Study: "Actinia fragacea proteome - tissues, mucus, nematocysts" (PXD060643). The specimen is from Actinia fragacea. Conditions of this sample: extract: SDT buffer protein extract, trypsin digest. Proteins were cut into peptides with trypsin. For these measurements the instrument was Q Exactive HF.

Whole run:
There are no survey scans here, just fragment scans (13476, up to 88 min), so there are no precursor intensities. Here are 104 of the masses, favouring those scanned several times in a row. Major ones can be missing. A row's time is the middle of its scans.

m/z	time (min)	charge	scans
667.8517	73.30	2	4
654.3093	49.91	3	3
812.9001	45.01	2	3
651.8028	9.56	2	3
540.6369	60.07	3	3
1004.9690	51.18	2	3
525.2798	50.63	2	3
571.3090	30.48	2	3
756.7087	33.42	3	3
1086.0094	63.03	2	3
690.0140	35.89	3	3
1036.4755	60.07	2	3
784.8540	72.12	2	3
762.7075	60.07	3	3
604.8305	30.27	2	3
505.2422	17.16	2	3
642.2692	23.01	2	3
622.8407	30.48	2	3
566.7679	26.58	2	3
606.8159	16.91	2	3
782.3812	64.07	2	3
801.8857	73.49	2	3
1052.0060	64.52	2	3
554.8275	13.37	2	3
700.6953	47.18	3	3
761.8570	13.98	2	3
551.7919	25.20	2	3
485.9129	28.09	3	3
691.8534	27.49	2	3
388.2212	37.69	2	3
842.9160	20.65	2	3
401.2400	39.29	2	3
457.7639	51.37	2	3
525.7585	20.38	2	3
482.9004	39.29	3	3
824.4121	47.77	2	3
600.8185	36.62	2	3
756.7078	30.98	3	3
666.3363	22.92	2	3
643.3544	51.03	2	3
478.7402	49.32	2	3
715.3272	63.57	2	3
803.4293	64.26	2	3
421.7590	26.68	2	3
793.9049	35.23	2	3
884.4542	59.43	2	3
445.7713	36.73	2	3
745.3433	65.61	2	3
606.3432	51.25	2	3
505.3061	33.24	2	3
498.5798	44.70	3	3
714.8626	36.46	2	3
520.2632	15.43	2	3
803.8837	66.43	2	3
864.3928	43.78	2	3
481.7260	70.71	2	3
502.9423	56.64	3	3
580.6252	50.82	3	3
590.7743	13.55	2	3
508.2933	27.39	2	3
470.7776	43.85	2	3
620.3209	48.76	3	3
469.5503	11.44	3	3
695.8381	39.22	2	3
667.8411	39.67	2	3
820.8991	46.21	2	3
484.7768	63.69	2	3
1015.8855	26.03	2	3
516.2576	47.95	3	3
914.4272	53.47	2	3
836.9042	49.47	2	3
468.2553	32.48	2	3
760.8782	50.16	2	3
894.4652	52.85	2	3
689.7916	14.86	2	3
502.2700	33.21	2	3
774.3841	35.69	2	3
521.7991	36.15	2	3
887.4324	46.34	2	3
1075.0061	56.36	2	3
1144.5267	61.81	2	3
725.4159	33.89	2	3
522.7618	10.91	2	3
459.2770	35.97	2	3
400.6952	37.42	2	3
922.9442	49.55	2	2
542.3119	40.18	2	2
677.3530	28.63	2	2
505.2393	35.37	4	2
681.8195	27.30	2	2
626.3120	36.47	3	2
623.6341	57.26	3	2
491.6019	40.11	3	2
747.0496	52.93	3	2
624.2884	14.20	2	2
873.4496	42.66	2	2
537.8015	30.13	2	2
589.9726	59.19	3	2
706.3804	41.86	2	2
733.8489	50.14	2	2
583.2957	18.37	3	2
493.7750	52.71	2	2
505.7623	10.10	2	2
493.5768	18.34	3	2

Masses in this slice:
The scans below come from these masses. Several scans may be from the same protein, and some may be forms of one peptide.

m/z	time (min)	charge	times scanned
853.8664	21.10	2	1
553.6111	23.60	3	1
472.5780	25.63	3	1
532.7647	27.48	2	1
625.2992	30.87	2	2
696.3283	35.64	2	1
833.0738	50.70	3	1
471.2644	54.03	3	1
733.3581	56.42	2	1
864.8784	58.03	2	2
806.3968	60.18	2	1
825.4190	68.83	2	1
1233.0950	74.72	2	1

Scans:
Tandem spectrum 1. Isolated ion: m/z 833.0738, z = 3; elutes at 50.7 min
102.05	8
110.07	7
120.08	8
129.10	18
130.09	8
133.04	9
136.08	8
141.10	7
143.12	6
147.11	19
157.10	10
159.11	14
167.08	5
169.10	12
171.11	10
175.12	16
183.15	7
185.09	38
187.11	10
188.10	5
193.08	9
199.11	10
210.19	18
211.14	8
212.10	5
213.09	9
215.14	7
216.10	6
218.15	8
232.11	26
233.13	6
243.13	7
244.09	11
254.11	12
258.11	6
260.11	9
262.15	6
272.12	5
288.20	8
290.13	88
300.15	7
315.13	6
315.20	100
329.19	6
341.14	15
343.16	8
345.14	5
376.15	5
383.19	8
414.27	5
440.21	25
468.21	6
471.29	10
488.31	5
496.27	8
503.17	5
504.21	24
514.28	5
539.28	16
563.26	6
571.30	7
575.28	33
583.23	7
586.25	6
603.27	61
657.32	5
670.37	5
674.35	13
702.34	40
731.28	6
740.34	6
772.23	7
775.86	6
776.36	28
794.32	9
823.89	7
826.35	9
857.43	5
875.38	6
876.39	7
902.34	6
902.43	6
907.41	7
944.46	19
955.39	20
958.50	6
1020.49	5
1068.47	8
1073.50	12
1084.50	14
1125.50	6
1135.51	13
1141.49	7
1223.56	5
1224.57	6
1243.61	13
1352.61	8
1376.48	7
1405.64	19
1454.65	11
Ranking:
#1 SVPTGPDDSGVEIGLESEQEGVPAK	high, 99%
From: Ubiquitin carboxyl-terminal hydrolase (LOC116305570, A0A6P8IWA9, Actinia tenebrosa)
Annotation:
y3	315.20
y1	147.11
y9	944.46
y1-H2O	129.10
b6	539.28
a2	159.11
y12	1243.61
b2-H2O	169.10
y10	1073.50
y5	471.29
b2	187.11
Imm-E	102.05
int EGVP	383.19
y1-NH3	130.09
y2	218.15
b12	1141.49
int PTGPDD	583.23
int EIG	300.15
int PTGPD	468.21
int QEG	315.13
int SEQ	345.14
y8	857.43
y4	414.27

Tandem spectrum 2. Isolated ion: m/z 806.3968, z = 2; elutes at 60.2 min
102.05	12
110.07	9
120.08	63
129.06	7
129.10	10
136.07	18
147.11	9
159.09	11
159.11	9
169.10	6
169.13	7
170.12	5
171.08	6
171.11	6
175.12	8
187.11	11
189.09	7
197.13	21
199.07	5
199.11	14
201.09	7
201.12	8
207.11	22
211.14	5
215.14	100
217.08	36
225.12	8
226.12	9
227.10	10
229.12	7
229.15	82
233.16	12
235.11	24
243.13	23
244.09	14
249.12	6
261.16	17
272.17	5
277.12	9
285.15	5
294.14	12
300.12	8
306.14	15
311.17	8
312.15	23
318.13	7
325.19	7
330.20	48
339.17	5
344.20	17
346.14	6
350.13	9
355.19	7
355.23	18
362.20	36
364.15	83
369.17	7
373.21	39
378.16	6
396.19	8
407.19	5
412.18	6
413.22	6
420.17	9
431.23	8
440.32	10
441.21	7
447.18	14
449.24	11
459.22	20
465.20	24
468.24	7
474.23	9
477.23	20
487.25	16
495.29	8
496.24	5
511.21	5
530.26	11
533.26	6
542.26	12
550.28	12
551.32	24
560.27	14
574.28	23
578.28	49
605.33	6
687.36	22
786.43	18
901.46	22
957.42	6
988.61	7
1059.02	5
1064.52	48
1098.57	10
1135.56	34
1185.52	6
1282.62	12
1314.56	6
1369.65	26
Ranking:
#1 EISFAYDVLSNPEK	high, 99%
From: DnaJ homolog subfamily A member 2-like (LOC116301870, A0A6P8IJI2, Actinia tenebrosa)
Annotation:
a2	215.14
Imm-F	120.08
y9	1064.52
y3	373.21
y10	1135.56
y12	1369.65
y5	574.28
b3-H2O	312.15
b2	243.13
y6	687.36
y8	901.46
b4	477.23
b4-H2O	459.22
y7	786.43
Imm-Y	136.07
y4	487.25
int SFA	306.14
a1	102.05
y11	1282.62
a4	449.24
b5-H2O	530.26
y1-H2O	129.10
y1	147.11
int AYD	350.13
b2-H2O	225.12
y3-H2O	355.19
int YDV	378.16

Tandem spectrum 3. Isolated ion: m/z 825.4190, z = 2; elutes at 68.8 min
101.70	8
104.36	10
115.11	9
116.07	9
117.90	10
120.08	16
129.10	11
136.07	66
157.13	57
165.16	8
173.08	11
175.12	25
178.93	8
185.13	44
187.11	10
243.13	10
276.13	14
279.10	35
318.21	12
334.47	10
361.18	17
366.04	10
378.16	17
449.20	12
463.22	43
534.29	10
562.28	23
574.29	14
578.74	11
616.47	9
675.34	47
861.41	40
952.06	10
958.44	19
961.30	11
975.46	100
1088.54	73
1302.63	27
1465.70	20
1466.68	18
Ranking:
#1 AIYDVINWTNVADR	high, 99%
From: Superoxide dismutase (LOC116292528, A0A6P8HSS1, Actinia tenebrosa)
Annotation:
y8	975.46
y9	1088.54
Imm-Y	136.07
a2	157.13
y6	675.34
b2	185.13
b4	463.22
y7	861.41
int YD	279.10
y11	1302.63
y1	175.12
b5	562.28
y12	1465.70
y8-NH3	958.44
int YDV	378.16
y3	361.18
y5	574.29
a5	534.29

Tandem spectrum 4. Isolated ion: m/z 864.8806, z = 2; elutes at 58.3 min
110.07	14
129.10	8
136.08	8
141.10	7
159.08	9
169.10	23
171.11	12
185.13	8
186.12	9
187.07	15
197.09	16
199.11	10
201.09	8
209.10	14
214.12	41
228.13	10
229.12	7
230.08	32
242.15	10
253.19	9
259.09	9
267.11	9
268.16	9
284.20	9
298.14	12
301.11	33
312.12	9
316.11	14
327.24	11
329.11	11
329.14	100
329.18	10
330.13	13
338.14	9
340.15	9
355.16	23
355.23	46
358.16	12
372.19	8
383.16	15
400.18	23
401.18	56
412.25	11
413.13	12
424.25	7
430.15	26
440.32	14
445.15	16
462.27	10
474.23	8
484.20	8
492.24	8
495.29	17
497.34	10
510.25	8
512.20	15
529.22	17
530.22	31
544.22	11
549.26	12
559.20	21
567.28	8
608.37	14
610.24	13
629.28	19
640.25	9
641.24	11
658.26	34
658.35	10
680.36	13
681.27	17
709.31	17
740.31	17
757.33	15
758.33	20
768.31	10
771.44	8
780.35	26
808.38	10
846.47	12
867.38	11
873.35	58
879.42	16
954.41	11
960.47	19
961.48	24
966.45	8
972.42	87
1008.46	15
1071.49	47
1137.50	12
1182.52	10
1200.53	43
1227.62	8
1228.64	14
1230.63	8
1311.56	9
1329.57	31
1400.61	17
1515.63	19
Ranking: unidentified

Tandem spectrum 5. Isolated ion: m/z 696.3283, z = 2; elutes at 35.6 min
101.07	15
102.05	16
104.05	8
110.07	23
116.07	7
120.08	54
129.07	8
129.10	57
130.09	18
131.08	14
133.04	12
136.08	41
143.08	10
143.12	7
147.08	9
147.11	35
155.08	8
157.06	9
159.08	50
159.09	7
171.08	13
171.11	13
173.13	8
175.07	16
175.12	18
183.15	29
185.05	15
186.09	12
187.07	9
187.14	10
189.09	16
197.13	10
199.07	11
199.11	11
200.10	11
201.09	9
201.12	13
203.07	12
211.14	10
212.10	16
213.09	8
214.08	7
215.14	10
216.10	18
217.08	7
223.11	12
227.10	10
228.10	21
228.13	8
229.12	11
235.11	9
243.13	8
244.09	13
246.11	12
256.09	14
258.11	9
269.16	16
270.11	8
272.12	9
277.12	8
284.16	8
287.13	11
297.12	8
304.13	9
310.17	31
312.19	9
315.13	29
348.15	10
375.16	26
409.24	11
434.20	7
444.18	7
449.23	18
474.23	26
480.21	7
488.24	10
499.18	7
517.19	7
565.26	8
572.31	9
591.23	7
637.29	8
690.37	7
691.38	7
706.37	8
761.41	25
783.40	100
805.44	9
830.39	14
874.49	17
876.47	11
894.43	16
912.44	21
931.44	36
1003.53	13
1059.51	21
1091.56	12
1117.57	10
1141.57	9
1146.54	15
Ranking:
#1 TGSSFEPNYVYK	high, 99%
From: Ubiquitin carboxyl-terminal hydrolase (LOC116305570, A0A6P8IWA9, Actinia tenebrosa)
Annotation:
y6	783.40
y1-H2O	129.10
Imm-F	120.08
b2	159.08
Imm-Y	136.08
y1	147.11
y2	310.17
b4-H2O	315.13
int PNYV	474.23
int PNY	375.16
b3-H2O	228.10
y7	912.44
y8	1059.51
y1-NH3	130.09
Imm-E	102.05
y7-H2O	894.43
y9	1146.54
a2	131.08
b3	246.11
y3	409.24
y4	572.31
int PNYVY	637.29
y9-NH3++	565.26
b6-H2O	591.23
b5	480.21

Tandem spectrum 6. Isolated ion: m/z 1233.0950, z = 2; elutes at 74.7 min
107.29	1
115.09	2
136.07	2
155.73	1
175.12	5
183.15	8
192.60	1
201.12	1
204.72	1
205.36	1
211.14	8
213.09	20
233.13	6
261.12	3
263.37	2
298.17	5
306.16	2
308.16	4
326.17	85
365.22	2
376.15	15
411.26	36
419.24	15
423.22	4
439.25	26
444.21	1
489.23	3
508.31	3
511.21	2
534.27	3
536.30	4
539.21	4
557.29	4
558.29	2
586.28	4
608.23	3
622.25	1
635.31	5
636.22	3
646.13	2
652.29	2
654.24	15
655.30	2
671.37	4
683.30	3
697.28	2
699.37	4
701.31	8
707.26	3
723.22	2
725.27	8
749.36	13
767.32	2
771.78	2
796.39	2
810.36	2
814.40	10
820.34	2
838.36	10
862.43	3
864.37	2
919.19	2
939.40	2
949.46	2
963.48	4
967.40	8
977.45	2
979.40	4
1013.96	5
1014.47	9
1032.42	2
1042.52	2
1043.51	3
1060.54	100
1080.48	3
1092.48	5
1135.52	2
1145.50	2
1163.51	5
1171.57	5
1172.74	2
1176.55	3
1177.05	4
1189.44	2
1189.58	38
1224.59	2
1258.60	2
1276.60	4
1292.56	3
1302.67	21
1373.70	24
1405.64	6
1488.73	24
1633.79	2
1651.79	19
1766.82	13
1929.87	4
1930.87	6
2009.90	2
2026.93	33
Ranking:
#1 LPDLPYDYDALEPTINTDIMR	high, 99%
From: Superoxide dismutase (LOC116292528, A0A6P8HSS1, Actinia tenebrosa)
Annotation:
y9	1060.54
b3	326.17
y10	1189.58
a4	411.26
y17	2026.93
b4	439.25
y12	1373.70
y13	1488.73
y11	1302.67
int PD	213.09
y14	1651.79
int PYDYD	654.24
int PYD	376.15
y3	419.24
y6	749.36
y15	1766.82
b7	814.40
y17++ iso1	1014.47
int PDLPYD	701.31
int PYDYDA	725.27
b2	211.14
a2	183.15
int PY-CO	233.13
y16 iso1	1930.87
b12	1405.64
b9	1092.48
a3	298.17
y1	175.12
y10-H2O	1171.57
b10	1163.51
y17++	1013.96
y5	635.31
b11	1276.60
b6	699.37
y8	963.48
b3-H2O	308.16
b5	536.30
int PYDY	539.21
y20++ iso1	1177.05
y16	1929.87
a6	671.37
int PDLP	423.22
y10-H2O++	586.28
int DLPY	489.23
y7	862.43
int PY	261.12
a5	508.31
y9-NH3	1043.51
y4	534.27
y20++	1176.55
y2	306.16
y17-NH3	2009.90
b10-H2O	1145.50
Imm-Y	136.07
b8	977.45
precursor-NH3++	1224.59
b11-H2O	1258.60
a10	1135.52
y14-H2O	1633.79
a8	949.46
b7-H2O	796.39
int INTD	444.21

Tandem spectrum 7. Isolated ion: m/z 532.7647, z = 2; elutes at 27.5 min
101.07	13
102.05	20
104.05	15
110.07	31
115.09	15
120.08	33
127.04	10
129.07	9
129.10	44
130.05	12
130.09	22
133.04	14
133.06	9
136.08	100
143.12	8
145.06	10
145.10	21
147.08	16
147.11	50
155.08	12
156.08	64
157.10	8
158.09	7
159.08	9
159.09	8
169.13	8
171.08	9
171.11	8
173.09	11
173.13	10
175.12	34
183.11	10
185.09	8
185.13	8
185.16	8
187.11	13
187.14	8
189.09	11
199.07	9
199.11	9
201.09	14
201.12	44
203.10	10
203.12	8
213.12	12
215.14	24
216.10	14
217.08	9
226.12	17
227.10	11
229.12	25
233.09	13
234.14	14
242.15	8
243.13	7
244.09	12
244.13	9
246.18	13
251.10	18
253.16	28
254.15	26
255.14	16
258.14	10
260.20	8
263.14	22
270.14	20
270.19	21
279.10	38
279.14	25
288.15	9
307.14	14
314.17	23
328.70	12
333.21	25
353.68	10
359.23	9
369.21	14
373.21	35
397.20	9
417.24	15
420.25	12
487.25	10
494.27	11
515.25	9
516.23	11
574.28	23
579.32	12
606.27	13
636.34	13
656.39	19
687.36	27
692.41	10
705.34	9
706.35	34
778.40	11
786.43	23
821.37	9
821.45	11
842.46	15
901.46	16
Compared with scan 2, the neutral mass is about 547.26 Da lighter. Shared peaks include that scan's y1, y3, y4, y5, y6, y7 and y8.
Ranking:
#1 YDVLSNPEK	high, 99%
From: DnaJ homolog subfamily A member 2-like (LOC116301870, A0A6P8IJI2, Actinia tenebrosa)
Annotation:
Imm-Y	136.08
y1	147.11
y1-H2O	129.10
b2	279.10
y3	373.21
y6	687.36
y5	574.28
y7	786.43
y1-NH3	130.09
Imm-E	102.05
a2	251.10
y8	901.46
y4	487.25
y2-H2O	258.14
y4++	244.13

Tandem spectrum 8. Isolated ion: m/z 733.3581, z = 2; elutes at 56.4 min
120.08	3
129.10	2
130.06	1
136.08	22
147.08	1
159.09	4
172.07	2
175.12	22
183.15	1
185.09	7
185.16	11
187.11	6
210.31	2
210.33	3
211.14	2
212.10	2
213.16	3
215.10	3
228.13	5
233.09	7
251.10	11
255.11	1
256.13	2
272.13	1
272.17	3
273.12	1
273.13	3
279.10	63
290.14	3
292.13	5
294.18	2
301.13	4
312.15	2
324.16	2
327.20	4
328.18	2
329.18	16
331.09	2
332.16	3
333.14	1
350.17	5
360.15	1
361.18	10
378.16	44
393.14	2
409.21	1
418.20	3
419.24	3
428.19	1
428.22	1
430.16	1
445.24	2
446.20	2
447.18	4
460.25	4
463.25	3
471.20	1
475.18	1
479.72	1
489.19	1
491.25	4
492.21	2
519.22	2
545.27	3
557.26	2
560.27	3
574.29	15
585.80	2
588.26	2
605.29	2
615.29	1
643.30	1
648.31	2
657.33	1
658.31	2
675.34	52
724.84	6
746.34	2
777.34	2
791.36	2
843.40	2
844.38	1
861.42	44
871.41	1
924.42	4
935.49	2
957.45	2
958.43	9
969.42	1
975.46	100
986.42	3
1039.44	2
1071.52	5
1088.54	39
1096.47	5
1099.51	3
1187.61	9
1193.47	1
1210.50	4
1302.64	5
Against scan 3, this peptide measures about 184.12 Da lighter. The peaks in common include that scan's y1, y3, y5, y6, y7, y8, y9 and y11. Shifted by that mass: scan 3's b4 to 279.10 (b2 here), b5 to 378.16 (b3 here).
Ranking:
#1 YDVINWTNVADR	high, 99%
From: Superoxide dismutase (LOC116292528, A0A6P8HSS1, Actinia tenebrosa)
Annotation:
y8	975.46
b2	279.10
y6	675.34
b3	378.16
y7	861.42
y9	1088.54
y1	175.12
Imm-Y	136.08
y5	574.29
a2	251.10
int VI-CO	185.16
y3	361.18
y10	1187.61
y8-NH3	958.43
int DV-CO	187.11
precursor-NH3++	724.84
y11	1302.64
a3	350.17
y9-NH3	1071.52
int IN	228.13
Imm-W	159.09
y4	460.25
b4	491.25
int VIN	327.20
int NW	301.13
y2	290.14
int NW-CO	273.13
int VI	213.16
a4	463.25
int DV	215.10
y10-NH3++	585.80
b5-NH3	588.26
int DVI	328.18
y5-NH3	557.26
y8-H2O	957.45
y6-NH3	658.31
b6	791.36
b5	605.29
y7-H2O	843.40
y11-NH3++	643.30
y7-NH3	844.38
y8-NH3++	479.72
y6-H2O	657.33
b3-H2O	360.15
y2-NH3	273.12

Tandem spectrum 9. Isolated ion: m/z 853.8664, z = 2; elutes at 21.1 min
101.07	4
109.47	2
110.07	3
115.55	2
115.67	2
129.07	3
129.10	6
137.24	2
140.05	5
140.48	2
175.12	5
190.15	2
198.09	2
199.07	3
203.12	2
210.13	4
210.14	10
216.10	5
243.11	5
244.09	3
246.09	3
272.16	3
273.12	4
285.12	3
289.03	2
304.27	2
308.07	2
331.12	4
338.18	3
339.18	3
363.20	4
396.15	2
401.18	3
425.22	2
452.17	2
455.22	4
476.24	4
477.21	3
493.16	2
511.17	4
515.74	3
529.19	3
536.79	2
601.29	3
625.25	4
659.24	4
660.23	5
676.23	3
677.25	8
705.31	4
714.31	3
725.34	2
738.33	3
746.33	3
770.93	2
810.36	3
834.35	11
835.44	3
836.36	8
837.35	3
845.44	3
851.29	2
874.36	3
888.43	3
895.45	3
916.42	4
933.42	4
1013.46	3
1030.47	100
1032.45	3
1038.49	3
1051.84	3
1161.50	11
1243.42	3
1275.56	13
Ranking:
#1 GASSENMPVENDETAR	high, 99%
From: AN1-type zinc finger protein 3 homolog (LOC116288400, A0A6P8H3U3, Actinia tenebrosa)
Annotation:
y9	1030.47
y11	1275.56
y10	1161.50
y7	834.35
b7	677.25
b7-NH3	660.23
y1	175.12
b3	216.10
y6	705.31
y8	933.42
int SEN	331.12
b7-H2O	659.24
a2	101.07
y4	476.24
b4-H2O	285.12
int EN	244.09
int NM	246.09
y9++	515.74
b2	129.07
y9-NH3	1013.46
b6-NH3	529.19
b3-H2O	198.09

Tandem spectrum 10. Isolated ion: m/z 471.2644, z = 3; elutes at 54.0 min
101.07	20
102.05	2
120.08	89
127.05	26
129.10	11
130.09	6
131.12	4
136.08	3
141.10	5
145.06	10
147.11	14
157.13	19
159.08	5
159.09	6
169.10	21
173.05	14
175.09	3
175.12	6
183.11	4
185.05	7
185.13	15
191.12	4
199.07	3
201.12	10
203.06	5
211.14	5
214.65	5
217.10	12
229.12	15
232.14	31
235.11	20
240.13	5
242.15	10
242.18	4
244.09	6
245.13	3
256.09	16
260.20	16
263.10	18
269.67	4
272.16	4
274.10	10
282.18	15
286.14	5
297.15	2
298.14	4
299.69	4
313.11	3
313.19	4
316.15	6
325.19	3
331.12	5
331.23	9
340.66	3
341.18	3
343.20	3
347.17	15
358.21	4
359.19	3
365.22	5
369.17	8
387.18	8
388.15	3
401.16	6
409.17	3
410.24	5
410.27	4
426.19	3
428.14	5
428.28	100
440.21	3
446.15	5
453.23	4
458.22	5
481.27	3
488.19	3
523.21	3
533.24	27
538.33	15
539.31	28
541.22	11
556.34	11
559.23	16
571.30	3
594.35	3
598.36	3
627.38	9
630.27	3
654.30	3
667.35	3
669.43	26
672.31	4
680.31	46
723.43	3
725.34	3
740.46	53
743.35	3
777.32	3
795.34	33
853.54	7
Ranking:
#1 GDLDSAIALQPALK	high, 99%
From: Superoxide dismutase (LOC116292528, A0A6P8HSS1, Actinia tenebrosa)
Annotation:
y4	428.28
y7	740.46
y5-NH3	539.31
y6	669.43
Imm-Q	101.07
b6	559.23
y2	260.20
int DSA-H2O	256.09
int PAL	282.18
b2	173.05
y1	147.11
b6-H2O	541.22
y5	556.34
y1-H2O	129.10
int DSA	274.10
a2	145.06
y3	331.23
int LDSA	387.18
y8	853.54
y1-NH3	130.09
b4	401.16
int LDS	316.15
int ALQP	410.24
y4++	214.65
b3	286.14
int ALQ	313.19
y4-H2O	410.27
int SAI	272.16
int LDS-H2O	298.14
y2-H2O	242.18
b7	672.31
b8	743.35
b8-H2O	725.34
b5	488.19
int SAIA	343.20
y7-NH3	723.43
b7-H2O	654.30
int QPA	297.15

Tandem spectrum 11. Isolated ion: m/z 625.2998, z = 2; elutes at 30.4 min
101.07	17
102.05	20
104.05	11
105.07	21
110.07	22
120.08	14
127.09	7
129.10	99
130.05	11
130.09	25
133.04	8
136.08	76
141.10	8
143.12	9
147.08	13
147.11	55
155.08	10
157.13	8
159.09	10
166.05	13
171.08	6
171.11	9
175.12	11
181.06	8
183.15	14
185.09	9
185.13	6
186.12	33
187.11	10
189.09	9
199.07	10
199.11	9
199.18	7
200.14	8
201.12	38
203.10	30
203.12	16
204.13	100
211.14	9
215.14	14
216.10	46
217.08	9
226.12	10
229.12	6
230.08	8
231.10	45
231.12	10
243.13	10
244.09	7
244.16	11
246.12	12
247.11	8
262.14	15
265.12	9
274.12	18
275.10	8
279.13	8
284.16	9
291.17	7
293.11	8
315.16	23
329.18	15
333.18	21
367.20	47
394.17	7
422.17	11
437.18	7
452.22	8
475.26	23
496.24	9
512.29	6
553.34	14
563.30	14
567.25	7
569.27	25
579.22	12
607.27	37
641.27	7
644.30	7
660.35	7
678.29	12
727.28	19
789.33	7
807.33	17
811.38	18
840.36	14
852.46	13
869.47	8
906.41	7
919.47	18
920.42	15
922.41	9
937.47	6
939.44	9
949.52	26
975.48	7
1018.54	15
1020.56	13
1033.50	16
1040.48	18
Ranking:
#1 SQLLEVSDDDK via the M+1 peak	fairly high, 90%
From: Lupus La protein homolog (LOC116298004, A0A6P8IAG4, Actinia tenebrosa)
Annotation:
y1-H2O	129.10
y1	147.11
b2	216.10
y1-NH3	130.09
Imm-E	102.05
Imm-Q	101.07
y7	807.33
y9	1033.50
b3	329.18
y2	262.14
y8	920.42
y6	678.29
y5	579.22
b2-NH3	199.07
y7-H2O	789.33

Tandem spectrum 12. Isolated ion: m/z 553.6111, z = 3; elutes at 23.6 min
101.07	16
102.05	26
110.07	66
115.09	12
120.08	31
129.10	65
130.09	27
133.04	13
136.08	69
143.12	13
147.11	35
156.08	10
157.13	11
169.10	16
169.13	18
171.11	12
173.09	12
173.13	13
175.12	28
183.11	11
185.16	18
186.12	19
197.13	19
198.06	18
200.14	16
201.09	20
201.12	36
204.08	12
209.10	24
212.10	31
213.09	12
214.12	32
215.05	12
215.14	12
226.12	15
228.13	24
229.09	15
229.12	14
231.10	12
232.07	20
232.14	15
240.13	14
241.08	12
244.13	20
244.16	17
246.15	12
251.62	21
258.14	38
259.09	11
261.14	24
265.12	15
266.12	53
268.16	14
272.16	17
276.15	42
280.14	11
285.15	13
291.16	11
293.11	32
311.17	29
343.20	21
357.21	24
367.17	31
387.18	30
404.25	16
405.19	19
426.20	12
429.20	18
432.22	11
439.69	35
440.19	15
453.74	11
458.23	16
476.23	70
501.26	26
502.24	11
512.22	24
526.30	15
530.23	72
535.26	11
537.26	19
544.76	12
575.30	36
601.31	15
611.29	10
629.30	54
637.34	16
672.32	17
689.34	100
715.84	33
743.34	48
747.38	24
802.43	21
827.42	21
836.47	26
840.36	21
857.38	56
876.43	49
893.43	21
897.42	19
Ranking:
#1 HQTYVNNLNVAEEK	high, 99%
From: Superoxide dismutase (LOC116292528, A0A6P8HSS1, Actinia tenebrosa)
Annotation:
y6	689.34
b4	530.23
y4	476.23
Imm-Y	136.08
Imm-H	110.07
y1-H2O	129.10
b7	857.38
b5	629.30
b2	266.12
b6	743.34
y2	276.15
y2-H2O	258.14
y5	575.30
y1	147.11
int VN	214.12
b3	367.17
y3-H2O	387.18
y1-NH3	130.09
Imm-E	102.05
b4-H2O	512.22
int NL	228.13
b7-NH3	840.36
y7	802.43
int AE	201.09
int VN-CO	186.12
y3	405.19
b7++	429.20
y6-NH3	672.32
int NL-CO	200.14
Imm-Q	101.07
int TY	265.12
int NN	229.09
a5	601.31
int NVA	285.15
int VA-CO	143.12
int AE-CO	173.09
int EE-CO	231.10
int VA	171.11
int EE-H2O	241.08
a4	502.24
int EE	259.09
b5-H2O	611.29

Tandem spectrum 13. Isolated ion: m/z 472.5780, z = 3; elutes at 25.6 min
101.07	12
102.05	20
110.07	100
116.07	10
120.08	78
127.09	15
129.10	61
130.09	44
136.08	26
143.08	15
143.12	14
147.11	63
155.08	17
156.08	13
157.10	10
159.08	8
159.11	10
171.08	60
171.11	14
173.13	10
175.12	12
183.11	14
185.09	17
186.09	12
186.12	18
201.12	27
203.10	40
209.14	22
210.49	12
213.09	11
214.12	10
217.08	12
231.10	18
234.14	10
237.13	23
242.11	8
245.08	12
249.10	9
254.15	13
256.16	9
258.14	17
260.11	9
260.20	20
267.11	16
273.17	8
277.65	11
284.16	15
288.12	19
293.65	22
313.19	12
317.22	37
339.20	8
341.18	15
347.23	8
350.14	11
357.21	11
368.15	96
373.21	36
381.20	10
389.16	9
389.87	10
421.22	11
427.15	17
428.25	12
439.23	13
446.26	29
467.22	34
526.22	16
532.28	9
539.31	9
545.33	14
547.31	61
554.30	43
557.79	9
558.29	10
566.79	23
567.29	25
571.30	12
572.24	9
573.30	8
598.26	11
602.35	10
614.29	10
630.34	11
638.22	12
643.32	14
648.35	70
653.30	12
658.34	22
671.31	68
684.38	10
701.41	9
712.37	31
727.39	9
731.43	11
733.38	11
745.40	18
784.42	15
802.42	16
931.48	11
Ranking:
#1 TEHVFGPTTEGIK	high, 99%
From: Parkin coregulated gene protein homolog (LOC116304252, A0A6P8IRP8, Actinia tenebrosa)
Annotation:
Imm-H	110.07
b3	368.15
Imm-F	120.08
y6	648.35
b6	671.31
y1	147.11
y5	547.31
y1-H2O	129.10
y1-NH3	130.09
a2	203.10
y3	317.22
y7++	373.21
b4	467.22
y4	446.26
int HV	237.13
int HV-CO	209.14
y2	260.20
Imm-E	102.05
int TEG	288.12
b2	231.10
y7	745.40
int GP	155.08
y8	802.42
int EH	267.11
y8-H2O	784.42
int GP-CO	127.09
int GI	171.11
a6	643.32
int GI-CO	143.12
a4	439.23
y4-H2O	428.25
b6-H2O	653.30
b3-H2O	350.14
b2-H2O	213.09
y6-H2O	630.34
y9-H2O	931.48
b5	614.29
y3++	159.11
y7-H2O	727.39
int EH-H2O	249.10
int TTEG	389.16

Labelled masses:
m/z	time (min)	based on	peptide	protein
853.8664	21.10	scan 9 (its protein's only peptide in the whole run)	GASSENMPVENDETAR	AN1-type zinc finger protein 3 homolog (A0A6P8H3U3) (rests on one peptide)
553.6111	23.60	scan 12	HQTYVNNLNVAEEK	Superoxide dismutase (A0A6P8HSS1)
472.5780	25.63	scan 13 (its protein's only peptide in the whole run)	TEHVFGPTTEGIK	Parkin coregulated gene protein homolog (A0A6P8IRP8) (rests on one peptide)
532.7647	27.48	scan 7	YDVLSNPEK	DnaJ homolog subfamily A member 2-like (A0A6P8IJI2)
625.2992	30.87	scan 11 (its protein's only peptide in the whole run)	SQLLEVSDDDK via the M+1 peak	Lupus La protein homolog (A0A6P8IAG4) (rests on one peptide)
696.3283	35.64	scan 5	TGSSFEPNYVYK	Ubiquitin carboxyl-terminal hydrolase (A0A6P8IWA9)
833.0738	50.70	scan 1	SVPTGPDDSGVEIGLESEQEGVPAK	Ubiquitin carboxyl-terminal hydrolase (A0A6P8IWA9)
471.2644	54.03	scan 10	GDLDSAIALQPALK	Superoxide dismutase (A0A6P8HSS1)
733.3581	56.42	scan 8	YDVINWTNVADR	Superoxide dismutase (A0A6P8HSS1)
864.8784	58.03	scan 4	unassigned	-
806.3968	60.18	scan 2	EISFAYDVLSNPEK	DnaJ homolog subfamily A member 2-like (A0A6P8IJI2)
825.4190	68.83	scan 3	AIYDVINWTNVADR	Superoxide dismutase (A0A6P8HSS1)
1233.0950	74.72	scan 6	LPDLPYDYDALEPTINTDIMR	Superoxide dismutase (A0A6P8HSS1)

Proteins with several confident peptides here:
- Scans 1 and 5: 2 peptides of Ubiquitin carboxyl-terminal hydrolase (LOC116305570, A0A6P8IWA9, Actinia tenebrosa). These scans cover residues 66-90 and 466-477 of its 773 residues.
- Scans 2 and 7: 2 peptides of DnaJ homolog subfamily A member 2-like (LOC116301870, A0A6P8IJI2, Actinia tenebrosa). These scans cover residues 46-59 of its 408 residues.
- Scans 3, 6, 8, 10 and 12: 5 peptides of Superoxide dismutase (LOC116292528, A0A6P8HSS1, Actinia tenebrosa). These scans cover residues 30-50, 57-70, 78-91 and 205-218 of its 224 residues.